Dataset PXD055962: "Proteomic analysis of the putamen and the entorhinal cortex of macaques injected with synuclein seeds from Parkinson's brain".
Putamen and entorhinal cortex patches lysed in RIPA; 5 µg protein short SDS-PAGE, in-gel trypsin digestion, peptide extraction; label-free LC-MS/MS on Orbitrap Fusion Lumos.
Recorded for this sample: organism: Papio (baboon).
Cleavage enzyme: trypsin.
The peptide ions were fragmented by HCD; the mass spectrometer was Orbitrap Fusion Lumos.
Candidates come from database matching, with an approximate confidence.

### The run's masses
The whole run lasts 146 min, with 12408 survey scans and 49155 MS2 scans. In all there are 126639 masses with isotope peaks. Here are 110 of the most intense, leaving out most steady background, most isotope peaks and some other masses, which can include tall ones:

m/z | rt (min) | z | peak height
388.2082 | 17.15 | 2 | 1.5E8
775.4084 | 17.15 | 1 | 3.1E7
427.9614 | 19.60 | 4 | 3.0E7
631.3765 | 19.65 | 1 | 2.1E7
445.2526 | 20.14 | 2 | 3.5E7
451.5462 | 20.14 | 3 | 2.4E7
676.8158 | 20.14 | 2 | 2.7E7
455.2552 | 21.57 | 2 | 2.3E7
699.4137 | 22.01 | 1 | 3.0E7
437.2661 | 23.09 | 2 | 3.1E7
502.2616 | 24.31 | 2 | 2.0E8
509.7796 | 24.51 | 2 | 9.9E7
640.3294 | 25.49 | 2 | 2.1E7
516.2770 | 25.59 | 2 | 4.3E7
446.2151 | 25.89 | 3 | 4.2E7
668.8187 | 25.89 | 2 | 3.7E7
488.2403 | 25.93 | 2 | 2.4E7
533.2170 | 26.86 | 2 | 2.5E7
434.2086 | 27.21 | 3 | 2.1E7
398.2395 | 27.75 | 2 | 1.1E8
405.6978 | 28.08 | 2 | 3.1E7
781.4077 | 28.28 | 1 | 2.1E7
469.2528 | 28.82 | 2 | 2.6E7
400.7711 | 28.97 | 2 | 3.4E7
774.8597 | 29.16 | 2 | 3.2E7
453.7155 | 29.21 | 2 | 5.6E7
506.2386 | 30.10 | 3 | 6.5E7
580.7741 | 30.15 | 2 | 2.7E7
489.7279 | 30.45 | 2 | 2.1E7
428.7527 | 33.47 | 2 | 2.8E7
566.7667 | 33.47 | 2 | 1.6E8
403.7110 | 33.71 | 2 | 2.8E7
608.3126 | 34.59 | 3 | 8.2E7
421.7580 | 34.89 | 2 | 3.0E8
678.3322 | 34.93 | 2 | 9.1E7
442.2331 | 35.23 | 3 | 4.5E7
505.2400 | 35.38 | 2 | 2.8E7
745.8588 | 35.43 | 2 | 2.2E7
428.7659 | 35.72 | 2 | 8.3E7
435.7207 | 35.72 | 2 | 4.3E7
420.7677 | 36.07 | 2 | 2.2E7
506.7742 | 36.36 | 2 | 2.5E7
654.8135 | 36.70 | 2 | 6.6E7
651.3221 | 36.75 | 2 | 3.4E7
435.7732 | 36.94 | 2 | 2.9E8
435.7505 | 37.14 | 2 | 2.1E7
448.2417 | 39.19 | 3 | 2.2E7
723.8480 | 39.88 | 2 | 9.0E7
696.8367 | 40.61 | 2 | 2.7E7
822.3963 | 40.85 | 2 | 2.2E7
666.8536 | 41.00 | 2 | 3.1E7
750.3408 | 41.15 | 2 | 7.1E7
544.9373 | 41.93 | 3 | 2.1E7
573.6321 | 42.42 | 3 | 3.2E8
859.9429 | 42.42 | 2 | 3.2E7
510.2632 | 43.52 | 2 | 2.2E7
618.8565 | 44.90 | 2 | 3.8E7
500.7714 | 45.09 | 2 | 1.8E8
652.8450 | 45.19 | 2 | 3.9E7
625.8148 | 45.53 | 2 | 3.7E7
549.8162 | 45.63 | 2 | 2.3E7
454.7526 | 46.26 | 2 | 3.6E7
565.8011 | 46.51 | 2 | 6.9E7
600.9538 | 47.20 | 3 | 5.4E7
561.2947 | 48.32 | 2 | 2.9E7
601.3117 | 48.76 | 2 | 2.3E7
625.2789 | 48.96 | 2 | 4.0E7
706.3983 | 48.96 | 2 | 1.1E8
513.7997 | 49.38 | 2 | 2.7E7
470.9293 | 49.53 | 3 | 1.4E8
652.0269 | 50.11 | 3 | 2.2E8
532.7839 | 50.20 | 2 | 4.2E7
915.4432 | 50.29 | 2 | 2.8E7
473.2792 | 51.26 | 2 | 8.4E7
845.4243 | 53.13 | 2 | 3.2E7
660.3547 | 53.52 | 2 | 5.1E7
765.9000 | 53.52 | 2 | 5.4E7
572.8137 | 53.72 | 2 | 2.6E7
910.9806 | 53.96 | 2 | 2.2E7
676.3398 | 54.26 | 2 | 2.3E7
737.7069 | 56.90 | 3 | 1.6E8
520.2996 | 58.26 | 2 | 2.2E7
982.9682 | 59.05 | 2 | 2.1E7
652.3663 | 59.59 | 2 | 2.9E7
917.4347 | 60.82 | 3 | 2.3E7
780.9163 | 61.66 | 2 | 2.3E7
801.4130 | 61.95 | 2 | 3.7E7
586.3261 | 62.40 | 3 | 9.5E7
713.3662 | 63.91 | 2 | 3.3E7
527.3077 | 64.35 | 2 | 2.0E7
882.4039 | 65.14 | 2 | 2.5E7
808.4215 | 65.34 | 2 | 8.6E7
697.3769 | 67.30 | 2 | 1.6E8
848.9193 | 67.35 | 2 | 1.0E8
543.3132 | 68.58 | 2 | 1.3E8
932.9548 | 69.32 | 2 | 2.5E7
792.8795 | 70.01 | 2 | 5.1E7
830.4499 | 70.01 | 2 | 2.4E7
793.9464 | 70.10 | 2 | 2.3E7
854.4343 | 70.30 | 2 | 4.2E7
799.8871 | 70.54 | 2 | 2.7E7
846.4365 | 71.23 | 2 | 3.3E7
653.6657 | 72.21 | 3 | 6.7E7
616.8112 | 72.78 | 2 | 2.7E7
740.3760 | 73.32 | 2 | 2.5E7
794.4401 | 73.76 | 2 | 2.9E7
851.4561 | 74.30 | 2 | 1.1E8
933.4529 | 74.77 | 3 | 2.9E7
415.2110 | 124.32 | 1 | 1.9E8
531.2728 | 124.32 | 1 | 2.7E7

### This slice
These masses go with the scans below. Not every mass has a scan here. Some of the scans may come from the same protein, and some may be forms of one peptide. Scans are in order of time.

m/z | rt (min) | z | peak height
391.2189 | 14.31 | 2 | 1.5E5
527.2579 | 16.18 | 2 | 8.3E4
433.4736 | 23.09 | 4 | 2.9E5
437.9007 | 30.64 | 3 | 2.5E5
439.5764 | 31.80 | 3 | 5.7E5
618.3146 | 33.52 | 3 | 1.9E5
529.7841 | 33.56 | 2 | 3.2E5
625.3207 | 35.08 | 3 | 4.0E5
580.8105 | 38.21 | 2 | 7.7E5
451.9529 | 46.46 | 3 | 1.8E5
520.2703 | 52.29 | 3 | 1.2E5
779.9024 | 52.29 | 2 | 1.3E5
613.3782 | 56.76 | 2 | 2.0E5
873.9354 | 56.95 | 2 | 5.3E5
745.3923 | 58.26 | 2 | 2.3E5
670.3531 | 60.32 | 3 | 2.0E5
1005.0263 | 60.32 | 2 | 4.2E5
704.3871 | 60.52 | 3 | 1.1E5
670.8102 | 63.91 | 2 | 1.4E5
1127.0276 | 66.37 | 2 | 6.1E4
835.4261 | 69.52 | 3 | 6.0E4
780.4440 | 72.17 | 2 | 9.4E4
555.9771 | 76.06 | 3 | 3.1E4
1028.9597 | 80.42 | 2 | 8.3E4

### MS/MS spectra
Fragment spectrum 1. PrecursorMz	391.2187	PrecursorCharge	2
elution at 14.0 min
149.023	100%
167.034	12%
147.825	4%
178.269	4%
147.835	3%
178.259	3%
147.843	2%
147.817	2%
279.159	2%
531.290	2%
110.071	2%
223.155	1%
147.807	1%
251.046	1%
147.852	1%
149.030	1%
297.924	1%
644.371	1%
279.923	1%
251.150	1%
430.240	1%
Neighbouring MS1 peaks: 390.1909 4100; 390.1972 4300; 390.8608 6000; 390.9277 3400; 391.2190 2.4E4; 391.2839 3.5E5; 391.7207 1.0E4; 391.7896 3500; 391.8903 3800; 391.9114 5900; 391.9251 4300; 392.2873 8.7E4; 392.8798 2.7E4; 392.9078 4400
Annotated peaks:
531.29: y5
251.15: b2 +LH
223.16: a2
110.07: immonium H
ID: LHAPTSR, 55% / HLAPTSR, 5%
From: Estrogen receptor (ESR1, B6CK19, Papio anubis), if the peptide is right

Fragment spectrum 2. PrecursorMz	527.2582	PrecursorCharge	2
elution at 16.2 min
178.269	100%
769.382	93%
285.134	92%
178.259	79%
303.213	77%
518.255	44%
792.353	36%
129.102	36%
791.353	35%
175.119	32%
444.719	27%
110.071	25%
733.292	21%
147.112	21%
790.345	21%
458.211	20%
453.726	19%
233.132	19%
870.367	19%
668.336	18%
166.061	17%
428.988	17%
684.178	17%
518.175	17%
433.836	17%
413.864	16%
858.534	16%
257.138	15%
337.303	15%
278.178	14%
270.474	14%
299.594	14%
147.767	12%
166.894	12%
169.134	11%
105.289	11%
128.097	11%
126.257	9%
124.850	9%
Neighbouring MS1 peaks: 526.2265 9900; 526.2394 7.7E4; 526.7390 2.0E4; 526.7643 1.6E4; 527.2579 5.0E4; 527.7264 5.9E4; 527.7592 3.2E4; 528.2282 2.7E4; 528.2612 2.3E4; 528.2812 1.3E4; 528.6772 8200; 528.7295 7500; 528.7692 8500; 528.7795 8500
Annotated peaks:
175.12: y1 +R
303.21: y2 +K
668.34: y5 +SYD
769.38: y6 +T
453.73: y7^2 +H
285.13: b2 +FH
444.72: y7-H2O^2
733.29: b6-H2O
257.14: a2
518.26: precursor-H2O^2
110.07: immonium H
ID: FHTSYDKR, 99%
From: a variant or close relative of 1-phosphatidylinositol-5-phosphate 4-kinase (PIP4K2B, A0A8I5NL29, Papio anubis)

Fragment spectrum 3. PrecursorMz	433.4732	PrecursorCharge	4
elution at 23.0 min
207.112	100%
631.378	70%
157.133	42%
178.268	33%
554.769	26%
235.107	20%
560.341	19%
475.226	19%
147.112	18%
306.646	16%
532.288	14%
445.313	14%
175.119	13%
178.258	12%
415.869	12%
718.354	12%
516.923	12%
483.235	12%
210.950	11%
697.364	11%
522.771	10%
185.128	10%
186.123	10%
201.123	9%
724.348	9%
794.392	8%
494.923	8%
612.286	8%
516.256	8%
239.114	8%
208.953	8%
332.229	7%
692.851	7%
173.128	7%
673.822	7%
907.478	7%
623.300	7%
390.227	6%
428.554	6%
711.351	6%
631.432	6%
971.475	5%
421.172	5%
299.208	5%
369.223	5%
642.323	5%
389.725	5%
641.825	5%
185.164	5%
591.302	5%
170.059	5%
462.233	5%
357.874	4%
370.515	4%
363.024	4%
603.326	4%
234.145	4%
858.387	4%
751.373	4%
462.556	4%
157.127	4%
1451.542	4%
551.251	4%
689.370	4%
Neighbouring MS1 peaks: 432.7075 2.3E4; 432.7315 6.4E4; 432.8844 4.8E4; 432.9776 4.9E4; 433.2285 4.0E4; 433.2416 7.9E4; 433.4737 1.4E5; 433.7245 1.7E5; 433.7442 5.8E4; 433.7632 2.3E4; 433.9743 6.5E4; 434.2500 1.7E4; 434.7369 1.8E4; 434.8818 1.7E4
Annotated peaks:
175.12: y1 +R
475.23: y4 +GNE
612.29: y5 +H
306.65: y5^2
711.35: y6 +V
858.39: y7 +M(ox)
971.48: y8 +L
554.77: y9^2 +H
623.30: y10^2 +H
415.87: y10^3
673.82: y11^2 +T
724.35: y12^2 +T
483.24: y12^3
516.26: y13^3 +V
185.13: b2 +AL
794.39: y7-CH4SO
907.48: y8-CH4SO
522.77: y9-CH4SO^2
591.30: y10-CH4SO^2
641.83: y11-CH4SO^2
157.13: a2
642.32: y11-CH4SO^2 13C
ID: ALVTTHHLM(ox)VHGNER, 99%
From: Clathrin coat assembly protein AP180 (SNAP91, A0A096N6S3, Papio anubis)

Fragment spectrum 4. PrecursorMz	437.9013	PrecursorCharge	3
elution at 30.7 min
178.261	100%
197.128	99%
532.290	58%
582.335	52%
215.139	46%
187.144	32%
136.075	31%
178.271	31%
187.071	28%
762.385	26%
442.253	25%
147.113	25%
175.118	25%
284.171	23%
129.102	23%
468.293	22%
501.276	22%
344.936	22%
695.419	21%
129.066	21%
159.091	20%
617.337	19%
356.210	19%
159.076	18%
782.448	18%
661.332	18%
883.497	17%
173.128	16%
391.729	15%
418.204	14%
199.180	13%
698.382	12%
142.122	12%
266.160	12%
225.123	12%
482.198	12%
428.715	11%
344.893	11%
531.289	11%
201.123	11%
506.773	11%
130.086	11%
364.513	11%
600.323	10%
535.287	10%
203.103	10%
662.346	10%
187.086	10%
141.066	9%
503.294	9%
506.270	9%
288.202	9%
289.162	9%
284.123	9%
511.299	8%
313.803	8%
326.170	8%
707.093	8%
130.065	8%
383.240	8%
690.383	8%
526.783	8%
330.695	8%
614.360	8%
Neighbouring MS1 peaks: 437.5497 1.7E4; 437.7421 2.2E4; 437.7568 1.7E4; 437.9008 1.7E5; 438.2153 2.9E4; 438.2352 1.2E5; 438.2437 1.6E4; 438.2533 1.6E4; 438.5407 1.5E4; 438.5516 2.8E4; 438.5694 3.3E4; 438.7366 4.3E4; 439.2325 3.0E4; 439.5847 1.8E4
Annotated peaks:
147.11: y1 +K
284.17: y2 +H
383.24: y3 +V
511.30: y4 +Q
582.34: y5 +A
695.42: y6 +L
782.45: y7 +S
391.73: y7^2
883.50: y8 +T
442.25: y8^2
506.77: y9^2 +E
535.29: y10^2 +G
129.10: y1-H2O
130.09: y1-NH3
266.16: y2-H2O
225.12: b2-H2O
215.14: a2
ID: EIGETSLAQVHK, 99%
From: Neurocan core protein (NCAN, A0A0A0MXI6, Papio anubis)

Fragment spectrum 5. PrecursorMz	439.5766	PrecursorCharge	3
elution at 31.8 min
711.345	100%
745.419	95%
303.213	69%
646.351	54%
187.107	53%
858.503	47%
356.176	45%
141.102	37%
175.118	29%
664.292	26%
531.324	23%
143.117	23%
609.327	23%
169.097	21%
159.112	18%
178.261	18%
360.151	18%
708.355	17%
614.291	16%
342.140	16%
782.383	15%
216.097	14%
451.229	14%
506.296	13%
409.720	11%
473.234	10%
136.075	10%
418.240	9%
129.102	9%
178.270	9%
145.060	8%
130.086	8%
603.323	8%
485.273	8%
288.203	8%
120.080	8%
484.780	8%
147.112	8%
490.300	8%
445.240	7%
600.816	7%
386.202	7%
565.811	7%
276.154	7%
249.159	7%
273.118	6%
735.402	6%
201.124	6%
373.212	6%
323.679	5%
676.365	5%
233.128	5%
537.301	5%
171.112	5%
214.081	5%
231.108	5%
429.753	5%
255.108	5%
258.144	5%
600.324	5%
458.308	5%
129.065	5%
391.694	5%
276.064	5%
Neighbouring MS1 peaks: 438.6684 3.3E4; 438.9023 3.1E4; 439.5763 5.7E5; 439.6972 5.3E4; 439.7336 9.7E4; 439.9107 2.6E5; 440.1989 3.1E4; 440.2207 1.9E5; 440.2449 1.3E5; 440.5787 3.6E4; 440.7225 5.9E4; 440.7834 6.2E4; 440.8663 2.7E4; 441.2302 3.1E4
Annotated peaks:
175.12: y1 +R
303.21: y2 +K
418.24: y3 +D
531.32: y4 +I
646.35: y5 +D
323.68: y5^2
745.42: y6 +V
373.21: y6^2
858.50: y7 +I
429.75: y7^2
537.30: y9^2 +SQ
565.81: y10^2 +G
609.33: y11^2 +S
187.11: b2 +VS
484.78: y8-H2O^2
485.27: y8-NH3^2
600.32: y11-H2O^2
600.82: y11-NH3^2
169.10: b2-H2O
159.11: a2
145.06: int SG
216.10: int SQ
255.11: int GSQ-H2O
273.12: int GSQ
360.15: int SGSQ
386.20: int GSQI
ID: VSGSQIVDIDKR, 99%
From: Gamma-aminobutyric acid receptor-associated protein-like 2 (GABARAPL2, A0A096MVY1, Papio anubis)

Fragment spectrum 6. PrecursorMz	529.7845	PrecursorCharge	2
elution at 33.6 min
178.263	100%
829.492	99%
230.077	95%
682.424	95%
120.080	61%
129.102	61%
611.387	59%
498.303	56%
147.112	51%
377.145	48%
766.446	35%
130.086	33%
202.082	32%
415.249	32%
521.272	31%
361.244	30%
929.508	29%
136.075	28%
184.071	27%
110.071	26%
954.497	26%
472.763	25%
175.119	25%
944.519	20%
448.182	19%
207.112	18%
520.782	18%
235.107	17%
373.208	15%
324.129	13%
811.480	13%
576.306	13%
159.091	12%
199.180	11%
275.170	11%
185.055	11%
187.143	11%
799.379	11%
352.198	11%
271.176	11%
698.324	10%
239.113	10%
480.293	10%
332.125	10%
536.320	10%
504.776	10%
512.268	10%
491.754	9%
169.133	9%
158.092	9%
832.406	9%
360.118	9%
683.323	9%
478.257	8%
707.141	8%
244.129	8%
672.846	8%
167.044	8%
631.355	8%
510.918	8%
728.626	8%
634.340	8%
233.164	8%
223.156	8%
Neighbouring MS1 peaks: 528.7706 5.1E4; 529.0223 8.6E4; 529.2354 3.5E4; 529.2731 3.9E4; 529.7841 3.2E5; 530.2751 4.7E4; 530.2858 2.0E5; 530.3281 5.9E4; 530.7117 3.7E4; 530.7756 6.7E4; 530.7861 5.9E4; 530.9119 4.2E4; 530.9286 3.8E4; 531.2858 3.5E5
Annotated peaks:
147.11: y1 +K
361.24: y3 +TL
498.30: y4 +H
611.39: y5 +I
682.42: y6 +A
829.49: y7 +F
415.25: y7^2
944.52: y8 +D
472.76: y8^2
230.08: b2 +ND
377.15: b3 +F
448.18: b4 +A
698.32: b6 +IH
799.38: b7 +T
129.10: y1-H2O
130.09: y1-NH3
480.29: y4-H2O
811.48: y7-H2O
360.12: b3-NH3
202.08: a2
520.78: precursor-H2O^2
521.27: precursor-NH3^2
239.11: int HT
352.20: int IHT
110.07: immonium H
120.08: immonium F
ID: NDFAIHTLK, 99%
From: Integrin alpha FG-GAP repeat containing 1 (ITFG1, A0A096NI37, Papio anubis)

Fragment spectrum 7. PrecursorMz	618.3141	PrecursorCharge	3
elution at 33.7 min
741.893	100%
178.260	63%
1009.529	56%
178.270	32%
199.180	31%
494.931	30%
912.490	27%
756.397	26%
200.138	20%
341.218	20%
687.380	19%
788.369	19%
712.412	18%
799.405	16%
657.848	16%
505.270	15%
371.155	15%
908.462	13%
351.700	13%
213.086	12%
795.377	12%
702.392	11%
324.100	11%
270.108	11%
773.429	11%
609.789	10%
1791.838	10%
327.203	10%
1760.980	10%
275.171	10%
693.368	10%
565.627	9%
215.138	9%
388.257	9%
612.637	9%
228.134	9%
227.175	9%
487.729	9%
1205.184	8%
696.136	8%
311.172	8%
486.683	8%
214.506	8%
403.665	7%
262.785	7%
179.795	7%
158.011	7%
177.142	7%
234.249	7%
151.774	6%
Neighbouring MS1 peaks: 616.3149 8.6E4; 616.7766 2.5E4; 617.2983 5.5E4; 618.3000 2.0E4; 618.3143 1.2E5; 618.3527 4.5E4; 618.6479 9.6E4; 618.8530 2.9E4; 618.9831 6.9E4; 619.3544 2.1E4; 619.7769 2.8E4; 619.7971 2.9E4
Annotated peaks:
702.39: y6
351.70: y6^2
657.85: y13^2
693.37: y14^2 +A
741.89: y15^2 +P
799.41: y16^2 +D
565.63: y17^3 +P
371.16: b4
228.13: a3
612.64: precursor-NH3^3
270.11: int GPD
ID: TGPDPASAPGRGSYGPPVR(me), 30% / TGPDPASAPGR(me)GSYGPPVR, 5%
From: Rabphilin-3A (RPH3A, A0A096MUB6, Papio anubis), if the peptide is right

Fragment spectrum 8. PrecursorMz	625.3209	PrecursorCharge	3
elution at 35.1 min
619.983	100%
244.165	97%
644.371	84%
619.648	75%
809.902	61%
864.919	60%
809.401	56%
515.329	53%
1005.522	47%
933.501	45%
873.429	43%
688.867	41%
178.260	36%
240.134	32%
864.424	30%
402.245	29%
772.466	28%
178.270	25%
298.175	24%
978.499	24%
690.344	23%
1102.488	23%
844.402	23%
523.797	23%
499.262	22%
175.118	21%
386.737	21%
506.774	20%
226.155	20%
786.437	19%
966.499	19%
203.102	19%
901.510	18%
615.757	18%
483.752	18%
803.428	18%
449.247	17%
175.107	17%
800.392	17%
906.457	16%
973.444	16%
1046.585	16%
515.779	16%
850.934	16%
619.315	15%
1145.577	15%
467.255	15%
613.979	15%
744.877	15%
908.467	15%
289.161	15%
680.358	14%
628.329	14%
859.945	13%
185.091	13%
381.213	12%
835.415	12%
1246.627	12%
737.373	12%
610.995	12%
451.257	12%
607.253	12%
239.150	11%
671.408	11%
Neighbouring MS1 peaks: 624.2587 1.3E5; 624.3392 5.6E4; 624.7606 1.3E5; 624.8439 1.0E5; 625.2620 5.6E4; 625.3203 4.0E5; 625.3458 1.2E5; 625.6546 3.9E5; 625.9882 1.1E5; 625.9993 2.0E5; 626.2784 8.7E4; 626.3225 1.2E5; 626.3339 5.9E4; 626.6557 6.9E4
Annotated peaks:
175.12: y1 +R
289.16: y2 +N
402.25: y3 +I
515.33: y4 +I
644.37: y5 +E
772.47: y6 +K
386.74: y6^2
901.51: y7 +E
451.26: y7^2
515.78: y8^2 +E
1145.58: y9 +D
1246.63: y10 +T
680.36: y11^2 +L
744.88: y12^2 +E
809.40: y13^2 +E
873.43: y14^2 +Q
628.33: b5
844.40: b7 +TD
973.44: b8 +E
1102.49: b9 +E
506.77: y8-H2O^2
800.39: y13-H2O^2
864.42: y14-H2O^2
864.92: y14-NH3^2
239.15: b2-H2O
240.13: b2-NH3
185.09: b3-NH3^2
619.32: precursor-H2O^3
619.65: precursor-NH3^3
619.98: precursor-NH3^3 13C
809.90: y13^2 13C
ID: KQEELTDEEKEIINR, 99%
From: Rabphilin-3A (RPH3A, A0A096MUB6, Papio anubis)
Probable second peptide in the scan: TTIFDKEAVPK (2+, m/z 624.84): b2 203.10, y2 244.17, y6 671.41, y7 786.44, b7 835.42, b8 906.46, y8 933.50, b9 1005.52, y9 1046.59

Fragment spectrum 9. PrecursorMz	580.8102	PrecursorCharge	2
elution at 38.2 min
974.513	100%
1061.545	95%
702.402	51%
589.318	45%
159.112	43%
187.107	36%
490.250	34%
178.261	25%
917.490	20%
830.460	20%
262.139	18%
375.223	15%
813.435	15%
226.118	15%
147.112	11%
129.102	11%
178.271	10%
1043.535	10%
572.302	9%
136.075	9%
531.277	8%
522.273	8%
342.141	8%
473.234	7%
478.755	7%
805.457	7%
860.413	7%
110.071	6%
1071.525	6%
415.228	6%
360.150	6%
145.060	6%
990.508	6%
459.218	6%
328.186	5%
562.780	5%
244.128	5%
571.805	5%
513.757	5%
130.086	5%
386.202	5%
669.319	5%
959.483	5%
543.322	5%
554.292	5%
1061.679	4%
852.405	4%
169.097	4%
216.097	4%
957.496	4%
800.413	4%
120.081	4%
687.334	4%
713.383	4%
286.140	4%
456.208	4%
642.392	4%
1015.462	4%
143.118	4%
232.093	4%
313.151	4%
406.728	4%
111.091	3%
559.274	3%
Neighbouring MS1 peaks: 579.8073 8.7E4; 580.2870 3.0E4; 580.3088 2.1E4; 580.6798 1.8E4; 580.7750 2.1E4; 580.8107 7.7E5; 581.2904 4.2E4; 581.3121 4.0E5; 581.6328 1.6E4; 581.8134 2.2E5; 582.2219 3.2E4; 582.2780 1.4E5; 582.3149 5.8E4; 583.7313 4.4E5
Against scan 5, the neutral mass is about 156.10 Da lighter. Shared peaks include scan 5's b2. Moved by the same mass: scan 5's y2 to 147.11 (y1 here), y3 to 262.14 (y2 here), y4 to 375.22 (y3 here), y5 to 490.25 (y4 here), y6 to 589.32 (y5 here).
Annotated peaks:
147.11: y1 +K
262.14: y2 +D
375.22: y3 +I
490.25: y4 +D
589.32: y5 +V
702.40: y6 +I
830.46: y7 +Q
917.49: y8 +S
974.51: y9 +G
1061.55: y10 +S
531.28: y10^2
187.11: b2 +VS
244.13: b3 +G
459.22: b5 +SQ
572.30: b6 +I
129.10: y1-H2O
130.09: y1-NH3
813.44: y7-NH3
406.73: y7-H2O^2
957.50: y9-NH3
478.76: y9-H2O^2
1043.54: y10-H2O
522.27: y10-H2O^2
169.10: b2-H2O
226.12: b3-H2O
313.15: b4-H2O
554.29: b6-H2O
159.11: a2
571.81: precursor-H2O^2
145.06: int SG
216.10: int SQ
232.09: int SGS
328.19: int IVD
360.15: int SGSQ
386.20: int GSQI
ID: VSGSQIVDIDK, 99%
From: Gamma-aminobutyric acid receptor-associated protein-like 2 (GABARAPL2, A0A096MVY1, Papio anubis)

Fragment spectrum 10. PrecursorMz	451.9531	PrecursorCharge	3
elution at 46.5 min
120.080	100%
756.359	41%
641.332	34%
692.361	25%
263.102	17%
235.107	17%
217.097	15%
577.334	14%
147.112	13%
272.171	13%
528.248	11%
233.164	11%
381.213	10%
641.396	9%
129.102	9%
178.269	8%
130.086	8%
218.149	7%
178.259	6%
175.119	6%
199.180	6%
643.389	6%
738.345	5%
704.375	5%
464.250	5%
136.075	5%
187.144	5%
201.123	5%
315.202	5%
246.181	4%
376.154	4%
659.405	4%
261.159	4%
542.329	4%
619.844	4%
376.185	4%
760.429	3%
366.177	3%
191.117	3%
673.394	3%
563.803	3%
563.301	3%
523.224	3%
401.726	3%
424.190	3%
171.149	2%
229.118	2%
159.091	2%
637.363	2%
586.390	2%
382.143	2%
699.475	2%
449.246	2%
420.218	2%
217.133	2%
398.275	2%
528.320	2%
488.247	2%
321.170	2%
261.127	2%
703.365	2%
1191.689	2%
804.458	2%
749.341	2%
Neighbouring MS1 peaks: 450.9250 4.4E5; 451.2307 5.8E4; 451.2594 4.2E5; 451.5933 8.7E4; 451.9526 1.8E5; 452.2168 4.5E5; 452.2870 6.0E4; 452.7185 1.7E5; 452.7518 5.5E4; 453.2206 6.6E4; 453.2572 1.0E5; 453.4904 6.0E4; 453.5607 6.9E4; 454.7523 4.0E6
Annotated peaks:
147.11: y1 +K
246.18: y2 +V
586.39: y5 +NLL
699.48: y6 +L
398.28: b4
129.10: y1-H2O
130.09: y1-NH3
637.36: b6-H2O
ID: KVVAEQLNLLVK, 90%
From: Mannose-6-phosphate isomerase (MPI, A0A096NMS2, Papio anubis)

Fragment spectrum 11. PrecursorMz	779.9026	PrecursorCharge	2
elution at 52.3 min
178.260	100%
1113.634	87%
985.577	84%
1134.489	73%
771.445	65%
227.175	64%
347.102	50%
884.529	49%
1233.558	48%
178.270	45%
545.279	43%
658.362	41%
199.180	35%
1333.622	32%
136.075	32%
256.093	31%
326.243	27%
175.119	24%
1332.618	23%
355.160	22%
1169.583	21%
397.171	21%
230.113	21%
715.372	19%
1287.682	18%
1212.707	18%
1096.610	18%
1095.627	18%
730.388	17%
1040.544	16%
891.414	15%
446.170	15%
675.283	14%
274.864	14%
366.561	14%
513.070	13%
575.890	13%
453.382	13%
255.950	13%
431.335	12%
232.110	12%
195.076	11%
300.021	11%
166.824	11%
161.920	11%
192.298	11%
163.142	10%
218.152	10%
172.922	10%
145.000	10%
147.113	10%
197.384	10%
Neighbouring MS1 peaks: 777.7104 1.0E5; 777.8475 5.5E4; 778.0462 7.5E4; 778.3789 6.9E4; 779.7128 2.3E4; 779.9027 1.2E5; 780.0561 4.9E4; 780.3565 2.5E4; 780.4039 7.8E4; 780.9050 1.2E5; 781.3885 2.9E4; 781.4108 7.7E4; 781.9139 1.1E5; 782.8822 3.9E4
Annotated peaks:
175.12: y1 +R
545.28: y4 +NQQ
658.36: y5 +L
771.45: y6 +L
884.53: y7 +L
985.58: y8 +T
1113.63: y9 +Q
1212.71: y10 +V
347.10: b3 +ADC(cam)
446.17: b4 +V
1095.63: y9-H2O
1096.61: y9-NH3
ID: ADC(cam)VQTLLLNQQR, 99%
From: Serotransferrin (TF, A0A8I5MY54, Papio anubis)

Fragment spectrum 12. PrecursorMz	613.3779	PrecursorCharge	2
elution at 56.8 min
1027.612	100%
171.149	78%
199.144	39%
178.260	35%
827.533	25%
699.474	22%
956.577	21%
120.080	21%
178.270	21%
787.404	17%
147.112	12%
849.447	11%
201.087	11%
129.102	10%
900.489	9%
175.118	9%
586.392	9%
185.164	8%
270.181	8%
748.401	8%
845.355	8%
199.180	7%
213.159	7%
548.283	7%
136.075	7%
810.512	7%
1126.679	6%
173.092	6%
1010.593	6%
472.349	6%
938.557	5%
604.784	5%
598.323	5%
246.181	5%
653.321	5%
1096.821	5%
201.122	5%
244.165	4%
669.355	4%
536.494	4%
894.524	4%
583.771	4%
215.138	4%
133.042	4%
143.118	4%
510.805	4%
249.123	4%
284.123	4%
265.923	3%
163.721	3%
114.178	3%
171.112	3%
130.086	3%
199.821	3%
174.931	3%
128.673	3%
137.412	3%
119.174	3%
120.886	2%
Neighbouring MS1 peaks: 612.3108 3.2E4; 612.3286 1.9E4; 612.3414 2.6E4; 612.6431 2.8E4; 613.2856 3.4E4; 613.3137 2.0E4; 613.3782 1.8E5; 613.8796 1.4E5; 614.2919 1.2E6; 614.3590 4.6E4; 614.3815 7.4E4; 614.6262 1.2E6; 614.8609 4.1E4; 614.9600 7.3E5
Compared with scan 10, the neutral mass is about 128.10 Da lighter. The peaks in common include scan 10's y1, y2, y5 and y6. Moved by the same mass: scan 10's b4 to 270.18 (b3 here).
Annotated peaks:
147.11: y1 +K
246.18: y2 +V
472.35: y4 +LL
586.39: y5 +N
699.47: y6 +L
827.53: y7 +Q
956.58: y8 +E
1027.61: y9 +A
1126.68: y10 +V
199.14: b2 +VV
270.18: b3 +A
129.10: y1-H2O
130.09: y1-NH3
810.51: y7-NH3
938.56: y8-H2O
1010.59: y9-NH3
171.15: a2
143.12: int VA-CO
171.11: int VA
173.09: int AE-CO
185.16: int LV-CO
201.09: int AE
213.16: int LV
ID: VVAEQLNLLVK, 99%
From: Mannose-6-phosphate isomerase (MPI, A0A096NMS2, Papio anubis)

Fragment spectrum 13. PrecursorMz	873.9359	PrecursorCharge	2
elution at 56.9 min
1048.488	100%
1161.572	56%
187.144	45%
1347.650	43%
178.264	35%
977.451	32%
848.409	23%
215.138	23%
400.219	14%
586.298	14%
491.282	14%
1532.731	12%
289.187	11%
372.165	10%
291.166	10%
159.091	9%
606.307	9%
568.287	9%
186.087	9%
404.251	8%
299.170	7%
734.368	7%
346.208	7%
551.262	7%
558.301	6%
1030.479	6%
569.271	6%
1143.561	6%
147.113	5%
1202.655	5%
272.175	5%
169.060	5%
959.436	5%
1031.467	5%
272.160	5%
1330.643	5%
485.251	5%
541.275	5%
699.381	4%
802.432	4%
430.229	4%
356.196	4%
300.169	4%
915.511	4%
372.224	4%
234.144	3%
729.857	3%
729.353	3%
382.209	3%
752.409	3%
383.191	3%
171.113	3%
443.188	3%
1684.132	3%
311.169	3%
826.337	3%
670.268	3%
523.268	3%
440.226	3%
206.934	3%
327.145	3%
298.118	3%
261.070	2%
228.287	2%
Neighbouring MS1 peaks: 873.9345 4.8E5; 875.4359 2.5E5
Annotated peaks:
147.11: y1 +K
234.14: y2 +S
291.17: y3 +G
404.25: y4 +L
491.28: y5 +S
606.31: y6 +D
734.37: y7 +Q
848.41: y8 +N
977.45: y9 +E
1048.49: y10 +A
1161.57: y11 +I
1347.65: y12 +W
1532.73: y14 +GQ
215.14: b2 +TL
272.16: b3 +G
400.22: b4 +Q
586.30: b5 +W
699.38: b6 +I
959.44: y9-H2O
1030.48: y10-H2O
1031.47: y10-NH3
1143.56: y11-H2O
729.35: y13-H2O^2
382.21: b4-H2O
383.19: b4-NH3
568.29: b5-H2O
569.27: b5-NH3
752.41: b7-H2O
187.14: a2
372.22: a4
558.30: a5
171.11: int LG
186.09: int GQ
272.18: int WI-CO
299.17: int LGQ
300.17: int WI
372.17: int GQW
443.19: int AENQ
485.25: int LGQW
159.09: immonium W
729.86: y13-H2O^2 13C
ID: TLGQWIAENQDSLGSK, 99%
From: Mannose-6-phosphate isomerase (MPI, A0A096NMS2, Papio anubis)

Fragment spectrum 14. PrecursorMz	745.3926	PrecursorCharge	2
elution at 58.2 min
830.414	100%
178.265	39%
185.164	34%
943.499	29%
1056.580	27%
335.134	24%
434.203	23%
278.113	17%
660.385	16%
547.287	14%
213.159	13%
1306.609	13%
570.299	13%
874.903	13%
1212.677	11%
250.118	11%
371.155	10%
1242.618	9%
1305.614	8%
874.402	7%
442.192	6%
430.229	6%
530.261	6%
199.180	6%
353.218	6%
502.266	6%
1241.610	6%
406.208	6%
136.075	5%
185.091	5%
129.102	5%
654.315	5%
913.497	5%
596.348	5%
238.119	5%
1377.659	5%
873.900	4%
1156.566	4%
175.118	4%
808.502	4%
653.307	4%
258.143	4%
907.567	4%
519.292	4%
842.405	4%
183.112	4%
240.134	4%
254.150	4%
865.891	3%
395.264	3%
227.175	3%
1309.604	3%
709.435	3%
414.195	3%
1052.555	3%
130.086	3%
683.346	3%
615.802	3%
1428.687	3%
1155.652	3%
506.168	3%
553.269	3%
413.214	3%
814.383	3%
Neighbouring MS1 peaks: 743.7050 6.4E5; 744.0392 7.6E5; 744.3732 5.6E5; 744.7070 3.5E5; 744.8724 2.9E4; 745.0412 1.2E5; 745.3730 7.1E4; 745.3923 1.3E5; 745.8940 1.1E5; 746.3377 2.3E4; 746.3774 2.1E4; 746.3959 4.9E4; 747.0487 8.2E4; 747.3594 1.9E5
Annotated peaks:
175.12: y1 +R
570.30: y5
830.41: y7 +PY
943.50: y8 +I
1056.58: y9 +I
1155.65: y10 +V
1212.68: y11 +G
278.11: b2 +NY
335.13: b3 +G
434.20: b4 +V
547.29: b5 +I
553.27: y5-NH3
530.26: b5-NH3
250.12: a2
406.21: a4
519.29: a5
185.09: int PS
185.16: int VI-CO
199.18: int II-CO
213.16: int VI
227.18: int II
136.08: immonium Y
ID: NYGVIIPYPPSNR, 99%
From: Cytoplasmic FMR1-interacting protein (CYFIP2, A0A2I3LE50, Papio anubis)

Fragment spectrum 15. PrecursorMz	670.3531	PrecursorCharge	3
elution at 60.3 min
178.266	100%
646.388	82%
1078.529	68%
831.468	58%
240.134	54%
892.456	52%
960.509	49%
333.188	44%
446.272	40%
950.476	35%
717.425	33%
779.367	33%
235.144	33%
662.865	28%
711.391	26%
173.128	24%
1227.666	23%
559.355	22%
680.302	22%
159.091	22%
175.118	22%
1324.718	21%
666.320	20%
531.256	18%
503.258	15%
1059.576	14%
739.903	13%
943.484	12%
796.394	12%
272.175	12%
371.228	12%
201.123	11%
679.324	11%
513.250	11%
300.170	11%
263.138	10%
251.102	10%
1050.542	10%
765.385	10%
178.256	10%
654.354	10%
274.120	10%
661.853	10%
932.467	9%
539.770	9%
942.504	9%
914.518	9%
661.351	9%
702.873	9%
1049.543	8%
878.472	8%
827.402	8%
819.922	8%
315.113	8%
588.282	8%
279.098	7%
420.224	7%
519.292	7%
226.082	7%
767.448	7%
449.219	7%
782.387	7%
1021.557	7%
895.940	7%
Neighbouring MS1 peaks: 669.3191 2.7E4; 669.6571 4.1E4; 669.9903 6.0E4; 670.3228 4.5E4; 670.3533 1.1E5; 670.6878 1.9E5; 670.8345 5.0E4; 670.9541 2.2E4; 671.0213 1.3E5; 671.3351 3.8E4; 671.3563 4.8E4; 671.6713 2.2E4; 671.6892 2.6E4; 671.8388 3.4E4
Annotated peaks:
175.12: y1 +R
333.19: y3 +GT
446.27: y4 +I
559.36: y5 +L
646.39: y6 +S
717.43: y7 +A
831.47: y8 +N
960.51: y9 +E
1059.58: y10 +V
1227.67: y12 +PA
1324.72: y13 +P
662.87: y13^2
711.39: y14^2 +P
739.90: y15^2 +G
819.92: y16^2 +C(cam)
371.23: b4
531.26: b5 +C(cam)
588.28: b6 +G
782.39: b8 +PP
950.48: b10 +PA
1049.54: b11 +V
942.50: y9-H2O
943.48: y9-NH3
654.35: y13-NH3^2
702.87: y14-NH3^2
240.13: b3-H2O
513.25: b5-H2O
932.47: b10-H2O
173.13: int TV-CO
201.12: int TV
274.12: int LC(cam)
315.11: int C(cam)GP
1050.54: b11 13C
ID: GTVLC(cam)GPPPAVENASLIGTR, 99%
From: Neurocan core protein (NCAN, A0A0A0MXI6, Papio anubis)

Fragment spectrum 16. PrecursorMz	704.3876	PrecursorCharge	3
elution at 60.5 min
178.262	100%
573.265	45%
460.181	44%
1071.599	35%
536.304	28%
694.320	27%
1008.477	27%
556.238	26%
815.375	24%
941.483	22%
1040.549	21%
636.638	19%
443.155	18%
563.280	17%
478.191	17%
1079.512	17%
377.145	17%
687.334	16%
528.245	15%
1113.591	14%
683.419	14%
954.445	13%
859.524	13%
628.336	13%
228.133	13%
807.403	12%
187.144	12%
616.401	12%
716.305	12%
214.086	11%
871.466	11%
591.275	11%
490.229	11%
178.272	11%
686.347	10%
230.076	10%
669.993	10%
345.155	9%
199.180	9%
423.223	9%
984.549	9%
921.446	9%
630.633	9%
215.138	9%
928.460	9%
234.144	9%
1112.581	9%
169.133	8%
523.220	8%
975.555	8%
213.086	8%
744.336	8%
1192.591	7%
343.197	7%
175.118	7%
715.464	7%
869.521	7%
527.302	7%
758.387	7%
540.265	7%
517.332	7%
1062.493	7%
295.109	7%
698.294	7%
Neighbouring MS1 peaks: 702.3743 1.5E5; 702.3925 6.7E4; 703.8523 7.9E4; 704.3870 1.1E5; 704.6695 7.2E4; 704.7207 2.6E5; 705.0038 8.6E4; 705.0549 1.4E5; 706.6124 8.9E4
Annotated peaks:
234.14: y2 +SK
517.33: y5 +ALV
616.40: y6 +V
715.46: y7 +V
859.52: y9 +GS
1071.60: y11 +PD
536.30: y11^2
228.13: b2 +LN
941.48: b8
1040.55: b9 +V
215.14: y4-NH3^2
527.30: y11-H2O^2
ID: LNTLAHYQVPDGSVVALVSK, 90%
From: Plexin-A4 (PLXNA4, A0A096NEW7, Papio anubis)

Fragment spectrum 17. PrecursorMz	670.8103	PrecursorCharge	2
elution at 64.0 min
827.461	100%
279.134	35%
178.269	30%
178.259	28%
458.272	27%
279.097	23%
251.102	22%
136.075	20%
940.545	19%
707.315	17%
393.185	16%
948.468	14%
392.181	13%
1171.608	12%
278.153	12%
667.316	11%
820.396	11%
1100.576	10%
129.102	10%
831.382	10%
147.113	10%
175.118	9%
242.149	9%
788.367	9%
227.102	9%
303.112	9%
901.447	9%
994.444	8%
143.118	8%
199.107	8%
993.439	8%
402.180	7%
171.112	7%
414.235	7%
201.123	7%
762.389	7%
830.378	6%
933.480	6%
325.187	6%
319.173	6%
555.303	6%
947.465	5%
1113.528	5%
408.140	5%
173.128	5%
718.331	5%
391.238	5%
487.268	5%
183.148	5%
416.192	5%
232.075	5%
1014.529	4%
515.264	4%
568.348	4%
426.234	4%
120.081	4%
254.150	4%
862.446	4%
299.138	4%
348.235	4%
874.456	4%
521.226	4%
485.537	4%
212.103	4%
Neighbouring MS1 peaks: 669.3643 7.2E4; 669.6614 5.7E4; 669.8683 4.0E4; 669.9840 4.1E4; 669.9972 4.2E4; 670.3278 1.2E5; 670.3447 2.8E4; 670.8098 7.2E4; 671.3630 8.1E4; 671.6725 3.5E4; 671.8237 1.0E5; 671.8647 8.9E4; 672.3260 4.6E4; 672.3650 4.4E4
Annotated peaks:
175.12: y1 +R
319.17: y3 +GS
707.32: y6 +C(cam)LD
820.40: y7 +L
933.48: y8 +L
279.10: b2 +DY
408.14: b3 +E
521.23: b4 +L
416.19: y4-H2O
251.10: a2
136.08: immonium Y
ID: DYELLC(cam)LDGSR, 99%
From: Serotransferrin (TF, A0A8I5MY54, Papio anubis)

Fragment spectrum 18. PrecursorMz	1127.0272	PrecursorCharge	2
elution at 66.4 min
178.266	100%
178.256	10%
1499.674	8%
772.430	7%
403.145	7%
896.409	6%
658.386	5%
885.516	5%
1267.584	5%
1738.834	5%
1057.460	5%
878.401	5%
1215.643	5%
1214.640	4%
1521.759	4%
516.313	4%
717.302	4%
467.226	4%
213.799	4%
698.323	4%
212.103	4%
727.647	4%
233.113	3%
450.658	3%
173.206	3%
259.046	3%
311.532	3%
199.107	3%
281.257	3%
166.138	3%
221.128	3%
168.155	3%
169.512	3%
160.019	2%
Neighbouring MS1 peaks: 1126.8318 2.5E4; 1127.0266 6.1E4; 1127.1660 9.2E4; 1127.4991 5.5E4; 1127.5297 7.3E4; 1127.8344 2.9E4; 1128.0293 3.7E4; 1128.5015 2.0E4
Annotated peaks:
516.31: y4
658.39: y6 +AA
772.43: y7 +N
885.52: y8 +L
1214.64: y11 +DDV
1521.76: y14 +GSY
403.15: b4
1215.64: y11 13C
ID: SAEDLTDGSYDDVLNAAQLQK, 90%
From: Armadillo repeat-containing protein 10 (ARMC10, A0A096MZP9, Papio anubis)

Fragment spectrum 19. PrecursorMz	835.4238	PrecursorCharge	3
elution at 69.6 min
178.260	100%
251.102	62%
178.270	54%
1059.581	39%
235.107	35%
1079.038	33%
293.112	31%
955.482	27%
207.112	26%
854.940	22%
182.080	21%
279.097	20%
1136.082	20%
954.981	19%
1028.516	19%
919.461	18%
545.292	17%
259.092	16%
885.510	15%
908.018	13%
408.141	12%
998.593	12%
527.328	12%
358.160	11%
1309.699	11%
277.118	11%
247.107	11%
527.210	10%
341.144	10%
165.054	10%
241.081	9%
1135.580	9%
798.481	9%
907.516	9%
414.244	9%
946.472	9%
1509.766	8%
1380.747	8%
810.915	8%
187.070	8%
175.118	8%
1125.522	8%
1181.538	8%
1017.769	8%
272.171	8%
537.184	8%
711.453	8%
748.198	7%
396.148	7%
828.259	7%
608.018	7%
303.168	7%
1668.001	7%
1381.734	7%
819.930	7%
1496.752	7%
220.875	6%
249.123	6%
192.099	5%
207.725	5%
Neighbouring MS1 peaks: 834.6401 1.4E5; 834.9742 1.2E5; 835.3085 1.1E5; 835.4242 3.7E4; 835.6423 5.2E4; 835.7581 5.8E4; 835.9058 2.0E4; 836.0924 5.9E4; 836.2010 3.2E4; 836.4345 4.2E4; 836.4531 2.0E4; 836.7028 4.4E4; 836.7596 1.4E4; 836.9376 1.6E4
Annotated peaks:
175.12: y1 +R
272.17: y2 +P
414.24: y4 +AA
527.33: y5 +I
711.45: y7 +AI
798.48: y8 +S
885.51: y9 +S
998.59: y10 +L
1309.70: y12 +C(pam)H
1380.75: y13 +A
1509.77: y14 +E
854.94: y16^2 +AQ
919.46: y17^2 +E
954.98: y18^2 +A
1028.52: y19^2 +F
1079.04: y20^2 +T
1135.58: y21^2 +L
235.11: b2 +YA
810.92: y15-NH3^2
946.47: y18-NH3^2
207.11: a2
955.48: y18^2 13C
1136.08: y21^2 13C
ID: YALTFAEAQEAC(pam)HLSSAIIAAPR, 70%
From: Neurocan core protein (NCAN, A0A0A0MXI6, Papio anubis), if the peptide is right

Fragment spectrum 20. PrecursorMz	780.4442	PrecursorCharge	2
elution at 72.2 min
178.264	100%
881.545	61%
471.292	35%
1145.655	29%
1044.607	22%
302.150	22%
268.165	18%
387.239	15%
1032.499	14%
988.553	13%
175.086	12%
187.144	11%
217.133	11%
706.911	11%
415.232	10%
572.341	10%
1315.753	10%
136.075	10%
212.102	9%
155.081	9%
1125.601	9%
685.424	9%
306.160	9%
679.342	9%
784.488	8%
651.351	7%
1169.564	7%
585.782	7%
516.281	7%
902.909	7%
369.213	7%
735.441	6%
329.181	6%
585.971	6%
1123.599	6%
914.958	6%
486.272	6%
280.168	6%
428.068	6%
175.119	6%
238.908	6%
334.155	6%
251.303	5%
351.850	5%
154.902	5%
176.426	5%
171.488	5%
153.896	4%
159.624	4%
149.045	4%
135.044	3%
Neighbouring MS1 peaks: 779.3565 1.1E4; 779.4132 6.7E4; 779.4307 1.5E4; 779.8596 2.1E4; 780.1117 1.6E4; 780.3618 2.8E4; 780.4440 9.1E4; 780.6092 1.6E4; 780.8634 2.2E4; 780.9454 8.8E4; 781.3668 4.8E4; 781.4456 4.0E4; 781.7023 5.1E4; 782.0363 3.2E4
Annotated peaks:
471.29: y4
572.34: y5 +T
685.42: y6 +L
784.49: y7 +V
881.55: y8 +P
1044.61: y9 +Y
1145.66: y10 +T
1315.75: y12 +GI
706.91: y13^2 +P
302.15: b3 +FPG
415.23: b4 +I
516.28: b5 +T
679.34: b6 +Y
988.55: b9 +PVL
217.13: a2
387.24: a4
651.35: a6
155.08: int PG
212.10: int PN
268.17: int PGI
369.21: int PGIT
136.08: immonium Y
ID: FPGITYPVLTPNLK, 99%
From: Hydroxymethylglutaryl-CoA lyase, mitochondrial (HMGCL, A0A2I3N4W3, Papio anubis)

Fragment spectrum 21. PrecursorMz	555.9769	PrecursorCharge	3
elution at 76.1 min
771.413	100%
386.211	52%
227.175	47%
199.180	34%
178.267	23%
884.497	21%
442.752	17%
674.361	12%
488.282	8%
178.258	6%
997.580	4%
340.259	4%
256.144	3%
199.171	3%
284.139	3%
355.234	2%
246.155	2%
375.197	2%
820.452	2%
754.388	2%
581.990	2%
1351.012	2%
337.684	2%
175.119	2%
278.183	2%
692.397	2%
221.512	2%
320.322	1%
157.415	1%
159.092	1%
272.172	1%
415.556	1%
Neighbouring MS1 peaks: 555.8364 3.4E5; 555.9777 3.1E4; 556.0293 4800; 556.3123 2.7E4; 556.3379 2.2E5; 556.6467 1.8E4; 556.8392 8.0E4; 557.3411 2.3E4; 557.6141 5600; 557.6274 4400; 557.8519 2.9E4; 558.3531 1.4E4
Annotated peaks:
175.12: y1 +R
227.18: b2 +LL
355.23: b3 +Q
771.41: b6 +AC(cam)K(cam)
386.21: b6^2
884.50: b7 +L
442.75: b7^2
997.58: b8 +L
754.39: b6-NH3
199.18: a2
ID: LLQAC(cam)K(cam)LLYM(ox)ALR, 45%
From: Ras and Rab interactor 1 (RIN1, A0A096N6Q2, Papio anubis), if the peptide is right

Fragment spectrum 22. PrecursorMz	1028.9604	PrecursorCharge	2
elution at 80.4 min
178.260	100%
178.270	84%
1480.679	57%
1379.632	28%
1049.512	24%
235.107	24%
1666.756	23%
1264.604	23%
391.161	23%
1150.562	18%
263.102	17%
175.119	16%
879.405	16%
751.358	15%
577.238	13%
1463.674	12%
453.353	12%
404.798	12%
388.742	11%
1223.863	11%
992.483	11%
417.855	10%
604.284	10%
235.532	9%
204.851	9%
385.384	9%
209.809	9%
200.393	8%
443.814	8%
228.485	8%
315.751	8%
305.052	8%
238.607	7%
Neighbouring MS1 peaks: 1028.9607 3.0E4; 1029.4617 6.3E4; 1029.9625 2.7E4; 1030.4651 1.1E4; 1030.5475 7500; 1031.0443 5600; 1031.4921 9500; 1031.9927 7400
Annotated peaks:
175.12: y1 +R
604.28: y4 +ENW
879.41: y6 +QF
1049.51: y8 +GL
1150.56: y9 +T
1264.60: y10 +N
1379.63: y11 +D
1480.68: y12 +T
1666.76: y13 +W
263.10: b2 +DF
391.16: b3 +Q
577.24: b4 +W
235.11: a2
ID: DFQWTDNTGLQFENWR, 99%
From: Neurocan core protein (NCAN, A0A0A0MXI6, Papio anubis)

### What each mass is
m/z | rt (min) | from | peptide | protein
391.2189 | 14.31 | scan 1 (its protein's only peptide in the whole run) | LHAPTSR (uncertain) | ESR1, if the peptide is right (rests on one peptide)
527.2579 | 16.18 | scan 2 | FHTSYDKR | a variant or close relative of PIP4K2B
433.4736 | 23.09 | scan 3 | ALVTTHHLM(ox)VHGNER | SNAP91
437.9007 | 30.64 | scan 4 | EIGETSLAQVHK | NCAN
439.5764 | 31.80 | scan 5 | VSGSQIVDIDKR | GABARAPL2
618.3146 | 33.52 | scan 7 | TGPDPASAPGRGSYGPPVR(me) (only a guess) | RPH3A, if the peptide is right
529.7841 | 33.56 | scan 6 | NDFAIHTLK | ITFG1
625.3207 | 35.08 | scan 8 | KQEELTDEEKEIINR | RPH3A
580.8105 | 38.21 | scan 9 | VSGSQIVDIDK | GABARAPL2
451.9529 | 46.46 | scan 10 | KVVAEQLNLLVK | MPI
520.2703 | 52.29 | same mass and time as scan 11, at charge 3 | ADC(cam)VQTLLLNQQR | Serotransferrin (A0A8I5MY54)
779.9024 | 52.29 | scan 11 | ADC(cam)VQTLLLNQQR | Serotransferrin (A0A8I5MY54)
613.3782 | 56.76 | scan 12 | VVAEQLNLLVK | MPI
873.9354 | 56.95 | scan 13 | TLGQWIAENQDSLGSK | MPI
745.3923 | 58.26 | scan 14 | NYGVIIPYPPSNR | CYFIP2
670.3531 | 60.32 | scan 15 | GTVLC(cam)GPPPAVENASLIGTR | NCAN
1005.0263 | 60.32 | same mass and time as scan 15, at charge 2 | GTVLC(cam)GPPPAVENASLIGTR | NCAN
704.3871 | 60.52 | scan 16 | LNTLAHYQVPDGSVVALVSK | PLXNA4
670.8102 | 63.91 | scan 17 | DYELLC(cam)LDGSR | Serotransferrin (A0A8I5MY54)
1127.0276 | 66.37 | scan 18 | SAEDLTDGSYDDVLNAAQLQK | ARMC10
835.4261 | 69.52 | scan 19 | YALTFAEAQEAC(pam)HLSSAIIAAPR (uncertain) | NCAN, if the peptide is right
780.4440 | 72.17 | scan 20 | FPGITYPVLTPNLK | HMGCL
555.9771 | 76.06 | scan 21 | LLQAC(cam)K(cam)LLYM(ox)ALR (only a guess) | RIN1, if the peptide is right
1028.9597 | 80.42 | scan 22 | DFQWTDNTGLQFENWR | NCAN

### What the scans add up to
- Scans 4, 15 and 22: 3 peptides of Neurocan core protein (NCAN, A0A0A0MXI6, Papio anubis). These scans cover residues 707-718, 1154-1169 and 1210-1229 of its 1320 residues. Scan 19 may belong here too.
- Scans 5 and 9: 2 peptides of Gamma-aminobutyric acid receptor-associated protein-like 2 (GABARAPL2, A0A096MVY1, Papio anubis). These scans cover residues 36-47 of its 117 residues.
- Scans 10, 12 and 13: 3 peptides of Mannose-6-phosphate isomerase (MPI, A0A096NMS2, Papio anubis). These scans cover residues 72-87 and 209-220 of its 425 residues.
- Scans 11 and 17: 2 peptides of Serotransferrin (TF, A0A8I5MY54, Papio anubis). These scans cover residues 767-777 and 803-815 of its 891 residues.